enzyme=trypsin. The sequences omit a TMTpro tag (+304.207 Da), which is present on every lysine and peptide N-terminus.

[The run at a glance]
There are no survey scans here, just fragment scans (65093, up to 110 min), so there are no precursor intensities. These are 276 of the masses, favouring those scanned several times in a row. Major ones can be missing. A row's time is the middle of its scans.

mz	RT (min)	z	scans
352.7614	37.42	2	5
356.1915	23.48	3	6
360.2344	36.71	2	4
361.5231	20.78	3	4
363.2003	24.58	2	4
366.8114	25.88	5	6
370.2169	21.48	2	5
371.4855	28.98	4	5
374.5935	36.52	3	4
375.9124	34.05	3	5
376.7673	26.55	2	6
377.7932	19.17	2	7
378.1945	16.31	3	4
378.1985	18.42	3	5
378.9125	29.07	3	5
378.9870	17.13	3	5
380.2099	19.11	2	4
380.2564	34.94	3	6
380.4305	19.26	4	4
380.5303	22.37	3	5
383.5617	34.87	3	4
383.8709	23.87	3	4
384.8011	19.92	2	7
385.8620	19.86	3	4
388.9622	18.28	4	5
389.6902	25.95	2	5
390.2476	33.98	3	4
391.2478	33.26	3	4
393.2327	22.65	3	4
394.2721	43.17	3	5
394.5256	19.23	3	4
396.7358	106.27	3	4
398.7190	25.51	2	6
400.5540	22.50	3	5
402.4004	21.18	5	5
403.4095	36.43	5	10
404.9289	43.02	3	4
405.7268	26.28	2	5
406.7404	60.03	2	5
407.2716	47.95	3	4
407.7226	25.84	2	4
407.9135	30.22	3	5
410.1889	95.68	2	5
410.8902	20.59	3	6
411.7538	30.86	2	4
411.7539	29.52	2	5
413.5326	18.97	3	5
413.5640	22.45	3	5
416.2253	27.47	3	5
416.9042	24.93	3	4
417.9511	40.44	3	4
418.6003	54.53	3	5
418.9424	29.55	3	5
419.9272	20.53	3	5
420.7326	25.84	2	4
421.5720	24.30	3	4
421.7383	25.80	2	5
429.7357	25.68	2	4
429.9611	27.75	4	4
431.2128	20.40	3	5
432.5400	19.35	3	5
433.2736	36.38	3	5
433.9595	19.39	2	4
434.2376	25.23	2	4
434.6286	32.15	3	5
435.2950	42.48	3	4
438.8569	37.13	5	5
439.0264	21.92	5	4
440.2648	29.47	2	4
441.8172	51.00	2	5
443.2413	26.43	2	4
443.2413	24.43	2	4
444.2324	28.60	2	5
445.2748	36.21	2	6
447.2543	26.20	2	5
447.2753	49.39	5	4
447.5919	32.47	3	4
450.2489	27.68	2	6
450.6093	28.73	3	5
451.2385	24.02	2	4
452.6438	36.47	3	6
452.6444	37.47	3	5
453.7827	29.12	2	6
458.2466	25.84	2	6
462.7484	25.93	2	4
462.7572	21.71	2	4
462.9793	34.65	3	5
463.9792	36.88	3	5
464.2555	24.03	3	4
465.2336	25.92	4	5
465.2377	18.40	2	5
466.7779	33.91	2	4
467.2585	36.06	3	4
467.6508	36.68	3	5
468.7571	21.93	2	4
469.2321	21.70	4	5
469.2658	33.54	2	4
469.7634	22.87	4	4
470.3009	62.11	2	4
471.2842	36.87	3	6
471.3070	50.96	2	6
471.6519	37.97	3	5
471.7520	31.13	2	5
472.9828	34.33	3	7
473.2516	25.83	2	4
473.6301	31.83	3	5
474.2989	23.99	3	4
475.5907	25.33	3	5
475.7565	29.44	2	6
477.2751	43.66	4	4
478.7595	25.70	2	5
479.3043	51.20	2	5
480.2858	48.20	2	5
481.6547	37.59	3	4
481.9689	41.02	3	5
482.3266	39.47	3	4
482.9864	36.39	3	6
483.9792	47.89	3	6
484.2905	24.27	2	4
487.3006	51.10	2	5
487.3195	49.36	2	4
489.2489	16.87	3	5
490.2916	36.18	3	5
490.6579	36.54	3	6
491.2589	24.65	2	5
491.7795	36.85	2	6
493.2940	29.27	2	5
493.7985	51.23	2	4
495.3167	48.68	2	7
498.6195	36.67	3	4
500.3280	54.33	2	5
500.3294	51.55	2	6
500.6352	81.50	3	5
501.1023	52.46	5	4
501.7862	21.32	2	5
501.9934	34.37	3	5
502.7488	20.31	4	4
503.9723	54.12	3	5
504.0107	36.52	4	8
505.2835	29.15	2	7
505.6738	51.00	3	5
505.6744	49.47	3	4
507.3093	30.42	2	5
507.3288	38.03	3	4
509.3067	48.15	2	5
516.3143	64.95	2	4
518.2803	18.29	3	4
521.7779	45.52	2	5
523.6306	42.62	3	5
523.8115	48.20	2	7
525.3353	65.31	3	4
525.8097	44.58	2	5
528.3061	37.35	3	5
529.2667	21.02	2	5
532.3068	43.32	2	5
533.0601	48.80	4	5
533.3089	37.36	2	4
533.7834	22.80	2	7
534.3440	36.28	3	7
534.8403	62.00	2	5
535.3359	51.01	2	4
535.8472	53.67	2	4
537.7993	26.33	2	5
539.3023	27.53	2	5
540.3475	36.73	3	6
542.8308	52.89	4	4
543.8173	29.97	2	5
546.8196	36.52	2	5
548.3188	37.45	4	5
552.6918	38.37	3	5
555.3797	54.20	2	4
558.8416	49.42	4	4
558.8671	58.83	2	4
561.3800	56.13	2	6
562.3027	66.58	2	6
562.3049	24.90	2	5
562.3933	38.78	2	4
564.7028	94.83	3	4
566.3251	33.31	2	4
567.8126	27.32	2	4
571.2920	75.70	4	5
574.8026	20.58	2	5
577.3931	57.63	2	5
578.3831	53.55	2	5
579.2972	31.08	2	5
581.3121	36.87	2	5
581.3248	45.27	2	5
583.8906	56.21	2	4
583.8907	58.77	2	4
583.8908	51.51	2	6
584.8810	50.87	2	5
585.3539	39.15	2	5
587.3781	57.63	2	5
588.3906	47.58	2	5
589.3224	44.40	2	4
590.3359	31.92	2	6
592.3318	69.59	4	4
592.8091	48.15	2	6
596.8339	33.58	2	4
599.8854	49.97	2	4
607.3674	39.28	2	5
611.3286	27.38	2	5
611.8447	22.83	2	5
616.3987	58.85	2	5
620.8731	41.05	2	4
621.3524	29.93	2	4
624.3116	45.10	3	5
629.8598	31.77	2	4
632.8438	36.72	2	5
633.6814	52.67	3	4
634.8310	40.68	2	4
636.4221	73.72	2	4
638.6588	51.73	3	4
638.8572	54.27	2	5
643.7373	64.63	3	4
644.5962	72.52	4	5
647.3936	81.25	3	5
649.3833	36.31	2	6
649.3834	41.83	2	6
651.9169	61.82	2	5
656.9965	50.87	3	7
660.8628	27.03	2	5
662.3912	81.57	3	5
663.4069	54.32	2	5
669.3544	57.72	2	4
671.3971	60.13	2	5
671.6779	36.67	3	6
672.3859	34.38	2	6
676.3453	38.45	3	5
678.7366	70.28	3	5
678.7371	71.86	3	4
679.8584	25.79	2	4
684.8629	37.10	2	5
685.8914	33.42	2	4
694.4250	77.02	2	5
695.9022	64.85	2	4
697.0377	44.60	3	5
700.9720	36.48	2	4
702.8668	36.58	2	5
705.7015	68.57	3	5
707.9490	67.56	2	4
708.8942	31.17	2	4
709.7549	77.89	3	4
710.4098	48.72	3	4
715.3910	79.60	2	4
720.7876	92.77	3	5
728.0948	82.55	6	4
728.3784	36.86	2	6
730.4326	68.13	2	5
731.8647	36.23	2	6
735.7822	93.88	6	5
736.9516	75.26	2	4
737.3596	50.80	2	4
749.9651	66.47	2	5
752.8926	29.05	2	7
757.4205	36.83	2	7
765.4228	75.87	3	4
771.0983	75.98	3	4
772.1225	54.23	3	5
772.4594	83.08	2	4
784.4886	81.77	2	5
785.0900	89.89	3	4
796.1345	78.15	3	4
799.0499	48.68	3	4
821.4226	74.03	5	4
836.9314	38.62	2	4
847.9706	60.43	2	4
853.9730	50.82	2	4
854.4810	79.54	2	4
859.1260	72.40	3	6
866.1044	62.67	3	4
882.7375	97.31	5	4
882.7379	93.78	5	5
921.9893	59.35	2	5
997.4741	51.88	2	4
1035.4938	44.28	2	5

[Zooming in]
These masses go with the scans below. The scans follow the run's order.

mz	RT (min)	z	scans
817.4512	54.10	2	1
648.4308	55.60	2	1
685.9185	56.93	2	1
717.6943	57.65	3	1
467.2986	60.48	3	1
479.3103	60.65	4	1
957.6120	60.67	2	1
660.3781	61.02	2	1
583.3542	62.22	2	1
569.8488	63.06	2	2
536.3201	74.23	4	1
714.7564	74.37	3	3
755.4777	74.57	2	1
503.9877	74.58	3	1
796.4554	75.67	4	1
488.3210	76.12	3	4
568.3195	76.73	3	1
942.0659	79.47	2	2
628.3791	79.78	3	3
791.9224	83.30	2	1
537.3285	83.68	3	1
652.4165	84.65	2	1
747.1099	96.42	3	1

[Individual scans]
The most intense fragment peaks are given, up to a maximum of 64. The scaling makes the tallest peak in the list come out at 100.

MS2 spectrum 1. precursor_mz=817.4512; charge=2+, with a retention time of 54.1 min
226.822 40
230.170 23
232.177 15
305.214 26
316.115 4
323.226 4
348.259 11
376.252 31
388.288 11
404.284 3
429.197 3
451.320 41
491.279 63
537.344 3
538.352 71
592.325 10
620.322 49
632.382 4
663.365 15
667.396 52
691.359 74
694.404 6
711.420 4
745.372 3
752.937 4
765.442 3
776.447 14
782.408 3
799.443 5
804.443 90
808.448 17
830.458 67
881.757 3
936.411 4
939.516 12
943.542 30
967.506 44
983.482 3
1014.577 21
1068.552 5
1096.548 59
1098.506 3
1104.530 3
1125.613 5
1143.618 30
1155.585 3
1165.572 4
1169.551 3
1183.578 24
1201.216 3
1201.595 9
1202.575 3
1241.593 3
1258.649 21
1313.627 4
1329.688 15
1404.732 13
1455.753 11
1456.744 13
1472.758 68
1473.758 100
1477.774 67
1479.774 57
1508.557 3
Identified fragments:
* 451.320 = y1
* 538.352 = y2
* 667.396 = y3
* 830.458 = y4
* 943.542 = y5
* 1014.577 = y6
* 1143.618 = y7
* 1258.649 = y8
* 376.252 = b1
* 491.279 = b2
* 620.322 = b3
* 691.359 = b4
* 804.443 = b5
* 967.506 = b6
* 1096.548 = b7
* 1183.578 = b8
* 1125.613 = y7-H2O
* 1165.572 = b8-H2O
* 348.259 = a1
* 592.325 = a3
* 663.365 = a4
* 776.447 = a5
* 939.516 = a6
* 1068.552 = a7
* 1155.585 = a8
* 808.448 = parent-H2O++
* 316.115 = internal DEA
* 429.197 = internal DEAL
* 305.214 = intact tag
First choice: ADEALYESK
Match probability: 99%
Runners-up: none close

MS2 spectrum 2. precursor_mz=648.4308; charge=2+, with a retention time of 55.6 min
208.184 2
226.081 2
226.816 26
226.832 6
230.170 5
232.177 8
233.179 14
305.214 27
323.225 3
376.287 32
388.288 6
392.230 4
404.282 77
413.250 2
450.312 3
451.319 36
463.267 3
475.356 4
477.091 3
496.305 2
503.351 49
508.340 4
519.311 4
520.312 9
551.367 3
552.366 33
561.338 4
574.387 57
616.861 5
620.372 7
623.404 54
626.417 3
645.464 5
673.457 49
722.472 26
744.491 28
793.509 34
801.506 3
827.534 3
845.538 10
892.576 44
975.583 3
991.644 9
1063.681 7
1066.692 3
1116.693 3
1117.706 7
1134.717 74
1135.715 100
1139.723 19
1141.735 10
Identified fragments:
* 451.319 = y1
* 552.366 = y2
* 623.404 = y3
* 722.472 = y4
* 793.509 = y5
* 892.576 = y6
* 404.282 = b1
* 503.351 = b2
* 574.387 = b3
* 673.457 = b4
* 744.491 = b5
* 845.538 = b6
* 827.534 = b6-H2O
* 376.287 = a1
* 475.356 = a2
* 645.464 = a4
* 305.214 = intact tag
First choice: VVAVATK
Match probability: 99%
Runners-up: none close

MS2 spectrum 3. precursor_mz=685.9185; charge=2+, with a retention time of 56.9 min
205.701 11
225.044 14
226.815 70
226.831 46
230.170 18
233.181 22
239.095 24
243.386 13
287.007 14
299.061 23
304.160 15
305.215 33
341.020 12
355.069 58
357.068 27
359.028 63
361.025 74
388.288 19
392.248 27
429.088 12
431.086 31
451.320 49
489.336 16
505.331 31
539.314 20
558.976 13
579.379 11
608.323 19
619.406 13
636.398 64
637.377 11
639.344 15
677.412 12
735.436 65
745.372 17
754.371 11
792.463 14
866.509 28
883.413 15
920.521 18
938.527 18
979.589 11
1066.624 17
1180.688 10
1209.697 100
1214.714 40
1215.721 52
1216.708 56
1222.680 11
Identified fragments:
* 451.320 = y1
* 579.379 = y2
* 636.398 = y3
* 866.509 = y5
* 979.589 = y6
* 392.248 = b1
* 505.331 = b2
* 735.436 = b4
* 792.463 = b5
* 920.521 = b6
* 677.412 = parent-NH3++
* 305.215 = intact tag
First choice: SLMVGQK
Match probability: 98%
Runners-up: none close

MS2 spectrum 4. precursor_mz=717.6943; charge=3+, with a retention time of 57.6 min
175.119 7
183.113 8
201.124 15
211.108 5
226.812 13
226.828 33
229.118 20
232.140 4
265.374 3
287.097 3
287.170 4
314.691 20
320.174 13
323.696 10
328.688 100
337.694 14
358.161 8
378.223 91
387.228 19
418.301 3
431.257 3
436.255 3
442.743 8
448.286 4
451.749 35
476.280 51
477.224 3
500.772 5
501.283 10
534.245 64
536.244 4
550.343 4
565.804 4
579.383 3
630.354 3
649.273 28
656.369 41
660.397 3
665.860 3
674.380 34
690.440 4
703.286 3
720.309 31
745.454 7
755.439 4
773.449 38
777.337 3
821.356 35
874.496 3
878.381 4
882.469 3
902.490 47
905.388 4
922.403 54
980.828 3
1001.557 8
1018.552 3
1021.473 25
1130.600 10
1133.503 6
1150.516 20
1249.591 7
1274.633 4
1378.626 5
Identified fragments:
* 175.119 = y1
* 232.140 = y2
* 477.224 = y4
* 534.245 = y5
* 649.273 = y6
* 720.309 = y7
* 821.356 = y8
* 922.403 = y9
* 1021.473 = y10
* 1150.516 = y11
* 1249.591 = y12
* 1378.626 = y13
* 476.280 = b2
* 674.380 = b4
* 773.449 = b5
* 902.490 = b6
* 1001.557 = b7
* 1130.600 = b8
* 703.286 = y7-NH3
* 656.369 = b4-H2O
* 755.439 = b5-H2O
* 448.286 = a2
* 745.454 = a5
* 874.496 = a6
* 183.113 = internal TV-H2O
* 201.124 = internal TV
* 211.108 = internal VE-H2O
* 229.118 = internal VE
* 287.097 = internal DGN
* 358.161 = internal EVE
First choice: GNPTVEVEVTTADGNMGR
Match probability: 99%
Runners-up: none close

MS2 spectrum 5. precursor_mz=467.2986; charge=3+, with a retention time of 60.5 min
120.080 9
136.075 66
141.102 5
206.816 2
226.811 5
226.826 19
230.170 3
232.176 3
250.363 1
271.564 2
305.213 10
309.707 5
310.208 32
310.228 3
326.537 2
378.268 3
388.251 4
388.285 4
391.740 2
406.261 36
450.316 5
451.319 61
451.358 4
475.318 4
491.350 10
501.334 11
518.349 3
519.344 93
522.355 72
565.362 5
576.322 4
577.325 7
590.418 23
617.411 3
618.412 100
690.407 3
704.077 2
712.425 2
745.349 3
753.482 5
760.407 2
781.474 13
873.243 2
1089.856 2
Identified fragments:
* 451.319 = y1
* 522.355 = y2
* 310.208 = y3++
* 391.740 = y4++
* 406.261 = b1
* 519.344 = b2
* 618.412 = b3
* 781.474 = b4
* 501.334 = b2-H2O
* 378.268 = a1
* 491.350 = a2
* 590.418 = a3
* 753.482 = a4
* 136.075 = imm. Y
* 305.213 = intact tag
First choice: TLVYPAK
Match probability: 99%
Runners-up: none close

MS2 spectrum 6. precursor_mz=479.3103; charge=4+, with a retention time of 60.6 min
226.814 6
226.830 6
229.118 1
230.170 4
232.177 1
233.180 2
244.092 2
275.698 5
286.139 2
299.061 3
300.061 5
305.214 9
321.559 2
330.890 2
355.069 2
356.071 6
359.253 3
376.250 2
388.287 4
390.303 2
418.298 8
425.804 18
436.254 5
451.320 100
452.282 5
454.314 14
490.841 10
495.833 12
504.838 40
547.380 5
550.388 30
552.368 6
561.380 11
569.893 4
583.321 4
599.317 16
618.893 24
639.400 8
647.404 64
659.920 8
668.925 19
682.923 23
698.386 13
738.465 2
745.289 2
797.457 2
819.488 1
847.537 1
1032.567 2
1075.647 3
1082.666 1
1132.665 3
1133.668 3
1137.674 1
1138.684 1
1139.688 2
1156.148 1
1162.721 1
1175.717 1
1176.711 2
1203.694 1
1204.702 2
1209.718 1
Identified fragments:
* 451.320 = y1
* 550.388 = y2
* 275.698 = y2++
* 418.298 = b1
* 425.804 = b2++
* 454.314 = b3++
* 504.838 = b4++
* 561.380 = b5++
* 618.893 = b6++
* 647.404 = b7++
* 682.923 = b8++
* 495.833 = b4-H2O++
* 390.303 = a1
* 229.118 = internal LD
* 244.092 = internal DGA
* 286.139 = internal LDG
* 305.214 = intact tag
First choice: IKGTLDGAVK
Match probability: 99%
Runners-up: none close
Looks chimeric with: MYVVSTK/3 at m/z 479.29, with y2 552.368, b2 599.317, y3 639.400, b3 698.386, y4 738.465, b4 797.457

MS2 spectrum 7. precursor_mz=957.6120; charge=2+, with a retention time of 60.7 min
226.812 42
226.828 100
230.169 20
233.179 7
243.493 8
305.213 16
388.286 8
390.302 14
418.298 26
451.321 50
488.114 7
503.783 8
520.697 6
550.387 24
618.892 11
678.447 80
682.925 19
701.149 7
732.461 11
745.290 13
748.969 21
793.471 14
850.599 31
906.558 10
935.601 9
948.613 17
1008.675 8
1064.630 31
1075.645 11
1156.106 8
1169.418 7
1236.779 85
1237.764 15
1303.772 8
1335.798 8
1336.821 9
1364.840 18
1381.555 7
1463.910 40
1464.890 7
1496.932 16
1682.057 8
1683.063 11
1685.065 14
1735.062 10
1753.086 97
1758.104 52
Same neutral mass as scan 6, in a different charge state and at about the same time. Recurring here: that scan's b1, b6++, b8++, y1 and y2.
Identified fragments:
* 451.321 = y1
* 550.387 = y2
* 678.447 = y4
* 793.471 = y5
* 906.558 = y6
* 1064.630 = y8
* 1496.932 = y9
* 748.969 = y9++
* 418.298 = b1
* 850.599 = b2
* 1008.675 = b4
* 1236.779 = b6
* 618.892 = b6++
* 1364.840 = b8
* 682.925 = b8++
* 1463.910 = b9
* 732.461 = b9++
* 390.302 = a1
* 948.613 = parent-H2O++
* 305.213 = intact tag
First choice: IKGTLDGAVK
Match probability: 99%
Runners-up: none close

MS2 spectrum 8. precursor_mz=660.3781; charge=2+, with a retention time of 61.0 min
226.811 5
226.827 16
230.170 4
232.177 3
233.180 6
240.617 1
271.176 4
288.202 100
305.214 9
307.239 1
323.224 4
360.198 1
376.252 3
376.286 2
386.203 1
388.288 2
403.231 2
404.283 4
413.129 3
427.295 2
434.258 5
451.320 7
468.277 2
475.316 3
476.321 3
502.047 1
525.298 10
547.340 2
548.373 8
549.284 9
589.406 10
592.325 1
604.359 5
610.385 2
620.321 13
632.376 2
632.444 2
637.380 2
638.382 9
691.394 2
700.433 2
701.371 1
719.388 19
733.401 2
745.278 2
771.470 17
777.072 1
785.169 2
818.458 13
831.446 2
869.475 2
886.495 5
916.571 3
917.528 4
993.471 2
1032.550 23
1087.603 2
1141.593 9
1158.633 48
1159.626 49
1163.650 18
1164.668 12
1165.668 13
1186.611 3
Identified fragments:
* 288.202 = y2
* 403.231 = y3
* 700.433 = y6
* 771.470 = y7
* 886.495 = y8
* 434.258 = b1
* 549.284 = b2
* 620.321 = b3
* 719.388 = b4
* 818.458 = b5
* 917.528 = b6
* 1032.550 = b7
* 271.176 = y2-NH3
* 386.203 = y3-NH3
* 869.475 = y8-NH3
* 701.371 = b4-H2O
* 592.325 = a3
* 691.394 = a4
* 305.214 = intact tag
First choice: EDAVVVDLR
Match probability: 99%
Runners-up: none close

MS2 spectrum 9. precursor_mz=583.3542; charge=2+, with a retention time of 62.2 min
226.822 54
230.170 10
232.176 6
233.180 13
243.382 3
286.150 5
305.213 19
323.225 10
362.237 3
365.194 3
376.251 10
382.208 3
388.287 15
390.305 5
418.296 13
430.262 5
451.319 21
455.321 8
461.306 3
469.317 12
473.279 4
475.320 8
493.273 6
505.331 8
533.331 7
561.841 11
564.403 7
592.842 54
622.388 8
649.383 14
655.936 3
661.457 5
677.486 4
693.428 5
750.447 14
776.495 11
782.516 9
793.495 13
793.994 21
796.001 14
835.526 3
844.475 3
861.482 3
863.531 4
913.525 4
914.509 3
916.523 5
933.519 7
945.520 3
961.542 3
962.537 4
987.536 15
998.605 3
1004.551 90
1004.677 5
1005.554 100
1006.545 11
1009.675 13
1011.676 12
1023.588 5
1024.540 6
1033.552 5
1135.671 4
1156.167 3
Identified fragments:
* 473.279 = y4
* 376.251 = b1
* 475.320 = b2
* 622.388 = b3
* 693.428 = b4
* 750.447 = b5
* 863.531 = b6
* 286.150 = y2-NH3
* 305.213 = intact tag
First choice: AVFAGLQR
Match probability: 90%
Runners-up: none close

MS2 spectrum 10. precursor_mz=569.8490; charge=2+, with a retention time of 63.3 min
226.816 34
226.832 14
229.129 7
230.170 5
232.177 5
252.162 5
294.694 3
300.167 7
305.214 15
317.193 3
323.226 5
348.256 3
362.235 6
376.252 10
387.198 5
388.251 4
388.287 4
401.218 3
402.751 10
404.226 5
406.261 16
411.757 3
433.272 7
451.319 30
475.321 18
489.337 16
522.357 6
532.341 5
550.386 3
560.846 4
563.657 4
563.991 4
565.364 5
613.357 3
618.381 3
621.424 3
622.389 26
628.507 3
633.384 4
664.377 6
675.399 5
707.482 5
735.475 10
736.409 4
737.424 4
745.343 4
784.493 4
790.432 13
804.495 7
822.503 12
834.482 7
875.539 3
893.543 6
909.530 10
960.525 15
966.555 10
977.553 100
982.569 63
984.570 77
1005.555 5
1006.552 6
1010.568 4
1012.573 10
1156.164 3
Identified fragments:
* 317.193 = y3
* 404.226 = y4
* 664.377 = y6
* 362.235 = b1
* 475.321 = b2
* 622.389 = b3
* 735.475 = b4
* 822.503 = b5
* 893.543 = b6
* 229.129 = y2-NH3
* 300.167 = y3-NH3
* 387.198 = y4-NH3
* 804.495 = b5-H2O
* 875.539 = b6-H2O
* 707.482 = a4
* 560.846 = parent-H2O++
* 305.214 = intact tag
First choice: GIFISAAR
Match probability: 99%
Runners-up: none close

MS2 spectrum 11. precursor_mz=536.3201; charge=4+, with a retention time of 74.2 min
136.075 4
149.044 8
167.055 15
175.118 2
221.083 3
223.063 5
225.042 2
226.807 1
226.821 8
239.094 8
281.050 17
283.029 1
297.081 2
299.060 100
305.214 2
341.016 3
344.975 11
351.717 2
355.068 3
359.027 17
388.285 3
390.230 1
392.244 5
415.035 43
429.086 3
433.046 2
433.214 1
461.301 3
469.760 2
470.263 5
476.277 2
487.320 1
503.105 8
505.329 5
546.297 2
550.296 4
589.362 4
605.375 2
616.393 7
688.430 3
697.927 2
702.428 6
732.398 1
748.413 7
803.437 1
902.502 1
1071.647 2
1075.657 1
Identified fragments:
* 175.118 = y1
* 605.375 = y5
* 702.428 = y6
* 351.717 = y6++
* 616.393 = y8++
* 697.927 = y9++
* 392.244 = b1
* 505.329 = b2
* 748.413 = b4
* 487.320 = b2-H2O
* 136.075 = imm. Y
* 305.214 = intact tag
First choice: SIQDYPKPGILFR
Match probability: 90%
Runners-up: none close

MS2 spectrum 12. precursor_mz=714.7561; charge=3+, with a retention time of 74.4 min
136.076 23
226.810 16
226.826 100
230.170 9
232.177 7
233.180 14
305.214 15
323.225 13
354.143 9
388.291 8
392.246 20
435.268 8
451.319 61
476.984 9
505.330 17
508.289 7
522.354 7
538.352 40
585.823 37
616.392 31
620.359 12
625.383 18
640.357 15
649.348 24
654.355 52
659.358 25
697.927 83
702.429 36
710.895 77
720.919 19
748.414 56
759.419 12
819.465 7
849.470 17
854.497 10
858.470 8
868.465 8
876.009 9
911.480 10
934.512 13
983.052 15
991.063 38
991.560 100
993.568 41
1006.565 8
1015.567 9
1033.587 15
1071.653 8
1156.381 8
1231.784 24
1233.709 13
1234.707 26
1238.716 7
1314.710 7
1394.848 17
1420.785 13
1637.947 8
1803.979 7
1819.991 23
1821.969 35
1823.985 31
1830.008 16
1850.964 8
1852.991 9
Same neutral mass as scan 11, at another charge and at about the same time. The peaks in common include scan 11's b1, b2, b4, y6, y8++ and y9++.
Identified fragments:
* 435.268 = y3
* 702.429 = y6
* 1231.784 = y8
* 616.392 = y8++
* 1394.848 = y9
* 697.927 = y9++
* 819.465 = y11++
* 876.009 = y12++
* 392.246 = b1
* 505.330 = b2
* 748.414 = b4
* 911.480 = b5
* 720.919 = b7++
* 854.497 = b10++
* 136.076 = imm. Y
* 305.214 = intact tag
First choice: SIQDYPKPGILFR
Match probability: 99%
Runners-up: none close

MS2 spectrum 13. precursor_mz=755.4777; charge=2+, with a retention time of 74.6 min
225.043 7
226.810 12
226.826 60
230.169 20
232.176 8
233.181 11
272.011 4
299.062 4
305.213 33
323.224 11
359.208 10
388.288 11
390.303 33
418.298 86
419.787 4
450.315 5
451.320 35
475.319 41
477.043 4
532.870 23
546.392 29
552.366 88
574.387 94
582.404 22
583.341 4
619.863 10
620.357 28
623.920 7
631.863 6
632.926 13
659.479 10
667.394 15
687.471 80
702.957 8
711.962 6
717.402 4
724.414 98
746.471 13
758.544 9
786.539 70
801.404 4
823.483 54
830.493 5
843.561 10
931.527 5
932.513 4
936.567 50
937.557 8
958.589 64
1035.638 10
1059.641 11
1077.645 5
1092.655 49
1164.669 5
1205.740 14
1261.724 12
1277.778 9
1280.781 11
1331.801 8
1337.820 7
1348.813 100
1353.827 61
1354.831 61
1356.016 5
Identified fragments:
* 451.320 = y1
* 552.366 = y2
* 667.394 = y3
* 724.414 = y4
* 823.483 = y5
* 936.567 = y6
* 1035.638 = y7
* 1092.655 = y8
* 418.298 = b1
* 475.319 = b2
* 574.387 = b3
* 687.471 = b4
* 786.539 = b5
* 843.561 = b6
* 958.589 = b7
* 1059.641 = b8
* 390.303 = a1
* 546.392 = a3
* 659.479 = a4
* 758.544 = a5
* 746.471 = parent-H2O++
* 305.213 = intact tag
First choice: LGVLVGDTK
Match probability: 99%
Runners-up: none close

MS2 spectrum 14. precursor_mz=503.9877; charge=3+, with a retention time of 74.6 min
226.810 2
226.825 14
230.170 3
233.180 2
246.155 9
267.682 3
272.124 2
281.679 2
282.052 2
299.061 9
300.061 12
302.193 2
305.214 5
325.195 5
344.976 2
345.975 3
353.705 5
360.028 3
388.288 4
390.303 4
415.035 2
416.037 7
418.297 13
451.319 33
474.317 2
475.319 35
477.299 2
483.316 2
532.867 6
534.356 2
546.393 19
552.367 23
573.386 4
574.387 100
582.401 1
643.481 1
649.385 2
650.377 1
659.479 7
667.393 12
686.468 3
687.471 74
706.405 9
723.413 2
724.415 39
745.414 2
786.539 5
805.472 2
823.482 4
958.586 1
The same neutral mass as scan 13, in a different charge state and at about the same time. Recurring here: that scan's b4, b5, b7, y1, y2, y3, y4 and y5.
Identified fragments:
* 451.319 = y1
* 552.367 = y2
* 667.393 = y3
* 724.415 = y4
* 823.482 = y5
* 418.297 = b1
* 475.319 = b2
* 574.387 = b3
* 687.471 = b4
* 786.539 = b5
* 958.586 = b7
* 534.356 = y2-H2O
* 267.682 = y2-H2O++
* 649.385 = y3-H2O
* 325.195 = y3-H2O++
* 706.405 = y4-H2O
* 353.705 = y4-H2O++
* 805.472 = y5-H2O
* 390.303 = a1
* 546.393 = a3
* 659.479 = a4
* 272.124 = internal VGD
* 305.214 = intact tag
First choice: LGVLVGDTK
Match probability: 99%
Runners-up: none close

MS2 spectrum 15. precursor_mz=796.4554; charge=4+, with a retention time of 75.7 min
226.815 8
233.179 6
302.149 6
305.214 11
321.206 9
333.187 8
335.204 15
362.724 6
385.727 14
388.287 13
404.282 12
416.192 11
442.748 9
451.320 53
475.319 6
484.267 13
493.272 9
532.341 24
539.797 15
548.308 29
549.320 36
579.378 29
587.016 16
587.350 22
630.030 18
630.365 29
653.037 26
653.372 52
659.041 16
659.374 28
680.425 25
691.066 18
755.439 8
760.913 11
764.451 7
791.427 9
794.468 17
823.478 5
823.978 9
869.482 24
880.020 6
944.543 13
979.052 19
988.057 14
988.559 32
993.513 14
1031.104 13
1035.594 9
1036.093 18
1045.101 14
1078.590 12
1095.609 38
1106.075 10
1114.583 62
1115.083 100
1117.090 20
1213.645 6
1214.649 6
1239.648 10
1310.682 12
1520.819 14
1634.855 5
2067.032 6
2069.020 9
Identified fragments:
* 451.320 = y1
* 579.378 = y2
* 680.425 = y3
* 794.468 = y4
* 1095.609 = y7
* 548.308 = y7++
* 475.319 = b2
* 532.341 = b3
* 335.204 = b4++
* 385.727 = b5++
* 442.748 = b7++
* 493.272 = b8++
* 1213.645 = b10
* 823.478 = b11++
* 549.320 = b11+++
* 880.020 = b12++
* 587.016 = b12+++
* 944.543 = b13++
* 630.030 = b13+++
* 988.057 = b14++
* 659.041 = b14+++
* 1078.590 = y7-NH3
* 539.797 = y7-NH3++
* 1520.819 = y11-NH3
* 760.913 = y11-NH3++
* 484.267 = b8-H2O++
* 979.052 = b14-H2O++
* 1035.594 = b15-H2O++
* 1036.093 = b15-NH3++
* 302.149 = internal PGF
* 416.192 = internal PGFN
* 305.214 = intact tag
* 587.350 = b12+++ M+1
* 630.365 = b13+++ M+1
* 659.374 = b14+++ M+1
* 823.978 = b11++ M+1
* 988.559 = b14++ M+1
* 1214.649 = b10 M+1
First choice: GLGHTGGTLDKLESIPGFNTQK
Match probability: 99%
Runners-up: none close
Looks chimeric with: VGFFNPIASEKEEGTR/3 at m/z 797.10, with y3 333.187, b4 755.439, b5 869.482, y8 1239.648, y9 1310.682, y12 1634.855

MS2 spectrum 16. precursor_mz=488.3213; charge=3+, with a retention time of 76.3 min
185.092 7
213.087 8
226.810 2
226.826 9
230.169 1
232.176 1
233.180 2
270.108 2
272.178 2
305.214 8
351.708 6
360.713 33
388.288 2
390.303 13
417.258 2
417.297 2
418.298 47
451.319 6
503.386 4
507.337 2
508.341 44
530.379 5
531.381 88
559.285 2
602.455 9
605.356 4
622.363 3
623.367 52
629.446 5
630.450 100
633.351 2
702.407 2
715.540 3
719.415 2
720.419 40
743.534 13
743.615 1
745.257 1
Identified fragments:
* 451.319 = y1
* 508.341 = y2
* 623.367 = y3
* 720.419 = y4
* 360.713 = y4++
* 417.258 = y5++
* 418.298 = b1
* 531.381 = b2
* 630.450 = b3
* 743.534 = b4
* 605.356 = y3-H2O
* 702.407 = y4-H2O
* 390.303 = a1
* 503.386 = a2
* 602.455 = a3
* 715.540 = a4
* 185.092 = internal PN[+0.9840]-CO
* 213.087 = internal PN[+0.9840]
* 270.108 = internal PN[+0.9840]G
* 305.214 = intact tag
First choice: IIVIPN[+0.9840]GK
Match probability: 99%
Runners-up: none close

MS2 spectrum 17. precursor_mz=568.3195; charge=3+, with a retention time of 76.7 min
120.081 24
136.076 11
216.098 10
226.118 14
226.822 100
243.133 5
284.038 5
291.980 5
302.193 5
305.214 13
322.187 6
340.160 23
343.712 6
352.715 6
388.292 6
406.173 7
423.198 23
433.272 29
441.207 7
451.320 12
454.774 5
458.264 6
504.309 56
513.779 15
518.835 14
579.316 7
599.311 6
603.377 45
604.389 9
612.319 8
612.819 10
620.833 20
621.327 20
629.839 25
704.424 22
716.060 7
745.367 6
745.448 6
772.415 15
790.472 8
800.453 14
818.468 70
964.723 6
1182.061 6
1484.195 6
Identified fragments: none made
First choice: no peptide assigned

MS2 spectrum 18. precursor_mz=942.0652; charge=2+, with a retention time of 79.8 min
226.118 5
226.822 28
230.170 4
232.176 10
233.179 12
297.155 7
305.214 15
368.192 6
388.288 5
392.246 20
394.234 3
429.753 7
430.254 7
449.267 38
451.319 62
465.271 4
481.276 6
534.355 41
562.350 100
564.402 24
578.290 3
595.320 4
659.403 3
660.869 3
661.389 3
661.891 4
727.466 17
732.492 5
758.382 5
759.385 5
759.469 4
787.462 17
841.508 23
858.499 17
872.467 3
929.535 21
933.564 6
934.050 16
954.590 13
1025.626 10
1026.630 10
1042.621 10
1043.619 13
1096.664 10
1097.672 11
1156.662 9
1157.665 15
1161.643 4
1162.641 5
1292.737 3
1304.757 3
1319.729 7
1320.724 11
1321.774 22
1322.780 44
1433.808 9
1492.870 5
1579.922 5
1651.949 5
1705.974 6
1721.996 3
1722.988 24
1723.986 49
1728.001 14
Identified fragments:
* 451.319 = y1
* 564.402 = y2
* 727.466 = y3
* 841.508 = y4
* 954.590 = y5
* 1025.626 = y6
* 1096.664 = y7
* 1321.774 = y9
* 661.389 = y9++
* 392.246 = b1
* 449.267 = b2
* 562.350 = b3
* 659.403 = b4
* 787.462 = b5
* 858.499 = b6
* 929.535 = b7
* 1042.621 = b8
* 1156.662 = b9
* 1319.729 = b10
* 1304.757 = y9-NH3
* 534.355 = a3
* 759.469 = a5
* 226.118 = internal PQ
* 297.155 = internal PQA
* 368.192 = internal PQAA
* 481.276 = internal PQAAL
* 595.320 = internal PQAALN
* 305.214 = intact tag
* 661.891 = y9++ M+1
* 1026.630 = y6 M+1
* 1043.619 = b8 M+1
* 1097.672 = y7 M+1
First choice: SGLPQAALNYIK
Match probability: 99%
Runners-up: none close

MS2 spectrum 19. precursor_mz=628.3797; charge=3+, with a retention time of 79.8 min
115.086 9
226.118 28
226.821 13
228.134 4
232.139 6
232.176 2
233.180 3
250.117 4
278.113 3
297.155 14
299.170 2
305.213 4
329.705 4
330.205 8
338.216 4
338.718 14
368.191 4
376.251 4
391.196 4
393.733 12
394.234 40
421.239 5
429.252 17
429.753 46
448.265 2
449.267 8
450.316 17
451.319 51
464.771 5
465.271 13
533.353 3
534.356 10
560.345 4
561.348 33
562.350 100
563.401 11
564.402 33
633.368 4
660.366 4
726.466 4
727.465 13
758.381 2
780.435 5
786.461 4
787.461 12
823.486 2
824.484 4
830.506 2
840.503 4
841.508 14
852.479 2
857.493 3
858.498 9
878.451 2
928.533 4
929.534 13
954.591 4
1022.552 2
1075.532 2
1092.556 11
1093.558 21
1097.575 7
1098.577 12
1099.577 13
Same neutral mass as scan 18, at another charge and at about the same time. The peaks in common include that scan's b5, b6, b7, y1, y2, y3, y4 and y5.
Identified fragments:
* 451.319 = y1
* 564.402 = y2
* 727.465 = y3
* 841.508 = y4
* 954.591 = y5
* 449.267 = b2
* 562.350 = b3
* 787.461 = b5
* 858.498 = b6
* 929.534 = b7
* 824.484 = y4-NH3
* 534.356 = a3
* 830.506 = a6
* 297.155 = internal PQA
* 299.170 = internal ALN
* 368.191 = internal PQAA
* 391.196 = internal LNY
* 305.213 = intact tag
First choice: SGLPQAALNYIK
Match probability: 99%
Runners-up: none close

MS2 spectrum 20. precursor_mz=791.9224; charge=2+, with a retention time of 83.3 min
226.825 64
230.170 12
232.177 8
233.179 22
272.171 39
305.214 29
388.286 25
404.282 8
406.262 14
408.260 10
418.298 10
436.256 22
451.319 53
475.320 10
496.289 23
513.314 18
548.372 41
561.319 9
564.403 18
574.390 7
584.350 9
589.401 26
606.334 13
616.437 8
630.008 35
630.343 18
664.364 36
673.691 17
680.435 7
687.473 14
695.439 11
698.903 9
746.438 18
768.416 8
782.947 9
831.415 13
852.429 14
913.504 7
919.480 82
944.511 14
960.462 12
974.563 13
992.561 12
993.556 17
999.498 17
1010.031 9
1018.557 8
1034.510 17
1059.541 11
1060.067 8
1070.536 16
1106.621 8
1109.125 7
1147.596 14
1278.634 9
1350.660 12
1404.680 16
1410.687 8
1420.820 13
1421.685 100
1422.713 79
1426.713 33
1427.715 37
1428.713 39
Identified fragments:
* 513.314 = y4
* 584.350 = y5
* 919.480 = y8
* 1034.510 = y9
* 1147.596 = y10
* 436.256 = b1
* 664.364 = b3
* 852.429 = b5
* 999.498 = b6
* 1070.536 = b7
* 496.289 = y4-NH3
* 408.260 = a1
* 305.214 = intact tag
First choice: MLDMGFAPQLR
Match probability: 99%
Runners-up: none close

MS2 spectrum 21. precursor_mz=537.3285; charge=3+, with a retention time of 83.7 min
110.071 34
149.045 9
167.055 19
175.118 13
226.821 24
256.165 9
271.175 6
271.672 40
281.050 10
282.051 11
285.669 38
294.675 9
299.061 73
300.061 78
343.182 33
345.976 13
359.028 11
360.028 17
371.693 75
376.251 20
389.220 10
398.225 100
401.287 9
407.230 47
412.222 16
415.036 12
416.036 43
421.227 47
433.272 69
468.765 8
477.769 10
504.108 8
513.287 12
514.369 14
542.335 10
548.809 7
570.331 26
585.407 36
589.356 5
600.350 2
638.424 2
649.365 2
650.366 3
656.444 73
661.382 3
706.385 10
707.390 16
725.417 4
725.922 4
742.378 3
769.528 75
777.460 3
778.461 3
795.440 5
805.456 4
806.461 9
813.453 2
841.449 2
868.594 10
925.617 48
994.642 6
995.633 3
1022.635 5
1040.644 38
Identified fragments:
* 175.118 = y1
* 401.287 = y3
* 514.369 = y4
* 585.407 = y5
* 656.444 = y6
* 769.528 = y7
* 868.594 = y8
* 925.617 = y9
* 1040.644 = y10
* 589.356 = y11++
* 376.251 = b1
* 433.272 = b2
* 570.331 = b3
* 285.669 = b3++
* 343.182 = b4++
* 742.378 = b5
* 371.693 = b5++
* 841.449 = b6
* 421.227 = b6++
* 477.769 = b7++
* 513.287 = b8++
* 548.809 = b9++
* 271.175 = y2-NH3
* 412.222 = b6-H2O++
* 468.765 = b7-H2O++
* 542.335 = a3
* 813.453 = a6
* 256.165 = internal LAA
* 110.071 = imm. H
First choice: AGHN[+0.9840]GVLAALLLR
Match probability: 99%
Runners-up: none close

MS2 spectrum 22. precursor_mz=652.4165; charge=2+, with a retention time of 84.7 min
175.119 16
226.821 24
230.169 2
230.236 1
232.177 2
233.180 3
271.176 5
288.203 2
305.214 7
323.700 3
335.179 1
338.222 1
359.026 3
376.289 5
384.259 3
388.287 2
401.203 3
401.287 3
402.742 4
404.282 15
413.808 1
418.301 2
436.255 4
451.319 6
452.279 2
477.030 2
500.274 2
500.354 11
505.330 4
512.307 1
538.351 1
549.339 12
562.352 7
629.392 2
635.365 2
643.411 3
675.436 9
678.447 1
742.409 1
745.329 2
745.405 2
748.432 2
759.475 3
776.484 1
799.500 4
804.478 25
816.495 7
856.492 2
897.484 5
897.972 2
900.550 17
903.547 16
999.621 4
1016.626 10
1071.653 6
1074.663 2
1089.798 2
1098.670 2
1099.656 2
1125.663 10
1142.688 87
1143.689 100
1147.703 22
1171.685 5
Identified fragments:
* 175.119 = y1
* 288.203 = y2
* 401.287 = y3
* 500.354 = y4
* 629.392 = y5
* 799.500 = y7
* 900.550 = y8
* 404.282 = b1
* 505.330 = b2
* 562.352 = b3
* 675.436 = b4
* 804.478 = b5
* 903.547 = b6
* 1016.626 = b7
* 271.176 = y2-NH3
* 384.259 = y3-NH3
* 376.289 = a1
* 776.484 = a5
* 643.411 = parent-H2O++
* 401.203 = internal TGLE
* 305.214 = intact tag
First choice: VTGLEVLLR
Match probability: 99%
Runners-up: none close

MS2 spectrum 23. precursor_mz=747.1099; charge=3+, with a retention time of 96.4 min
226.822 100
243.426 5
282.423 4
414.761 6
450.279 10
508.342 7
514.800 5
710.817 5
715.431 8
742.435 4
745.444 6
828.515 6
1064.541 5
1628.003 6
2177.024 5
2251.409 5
Identified fragments:
* 508.342 = y2
* 742.435 = y4
* 715.431 = b4
* 828.515 = b5
First choice: EPAILAEISGIVSFGK
Match probability: 90%
Runners-up: none close

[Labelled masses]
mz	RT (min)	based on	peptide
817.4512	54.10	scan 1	ADEALYESK
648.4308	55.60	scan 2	VVAVATK
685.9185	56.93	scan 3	SLMVGQK
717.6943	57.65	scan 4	GNPTVEVEVTTADGNMGR
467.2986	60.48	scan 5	TLVYPAK
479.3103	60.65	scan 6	IKGTLDGAVK
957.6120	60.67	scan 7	IKGTLDGAVK
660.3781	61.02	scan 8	EDAVVVDLR
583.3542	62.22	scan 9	AVFAGLQR
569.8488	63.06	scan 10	GIFISAAR
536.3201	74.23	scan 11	SIQDYPKPGILFR
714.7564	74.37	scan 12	SIQDYPKPGILFR
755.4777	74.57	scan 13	LGVLVGDTK
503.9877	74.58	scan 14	LGVLVGDTK
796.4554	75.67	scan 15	GLGHTGGTLDKLESIPGFNTQK
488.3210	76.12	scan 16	IIVIPN[+0.9840]GK
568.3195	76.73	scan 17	unknown
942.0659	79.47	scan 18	SGLPQAALNYIK
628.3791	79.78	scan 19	SGLPQAALNYIK
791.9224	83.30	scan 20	MLDMGFAPQLR
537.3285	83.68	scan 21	AGHN[+0.9840]GVLAALLLR
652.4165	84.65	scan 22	VTGLEVLLR
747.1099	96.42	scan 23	EPAILAEISGIVSFGK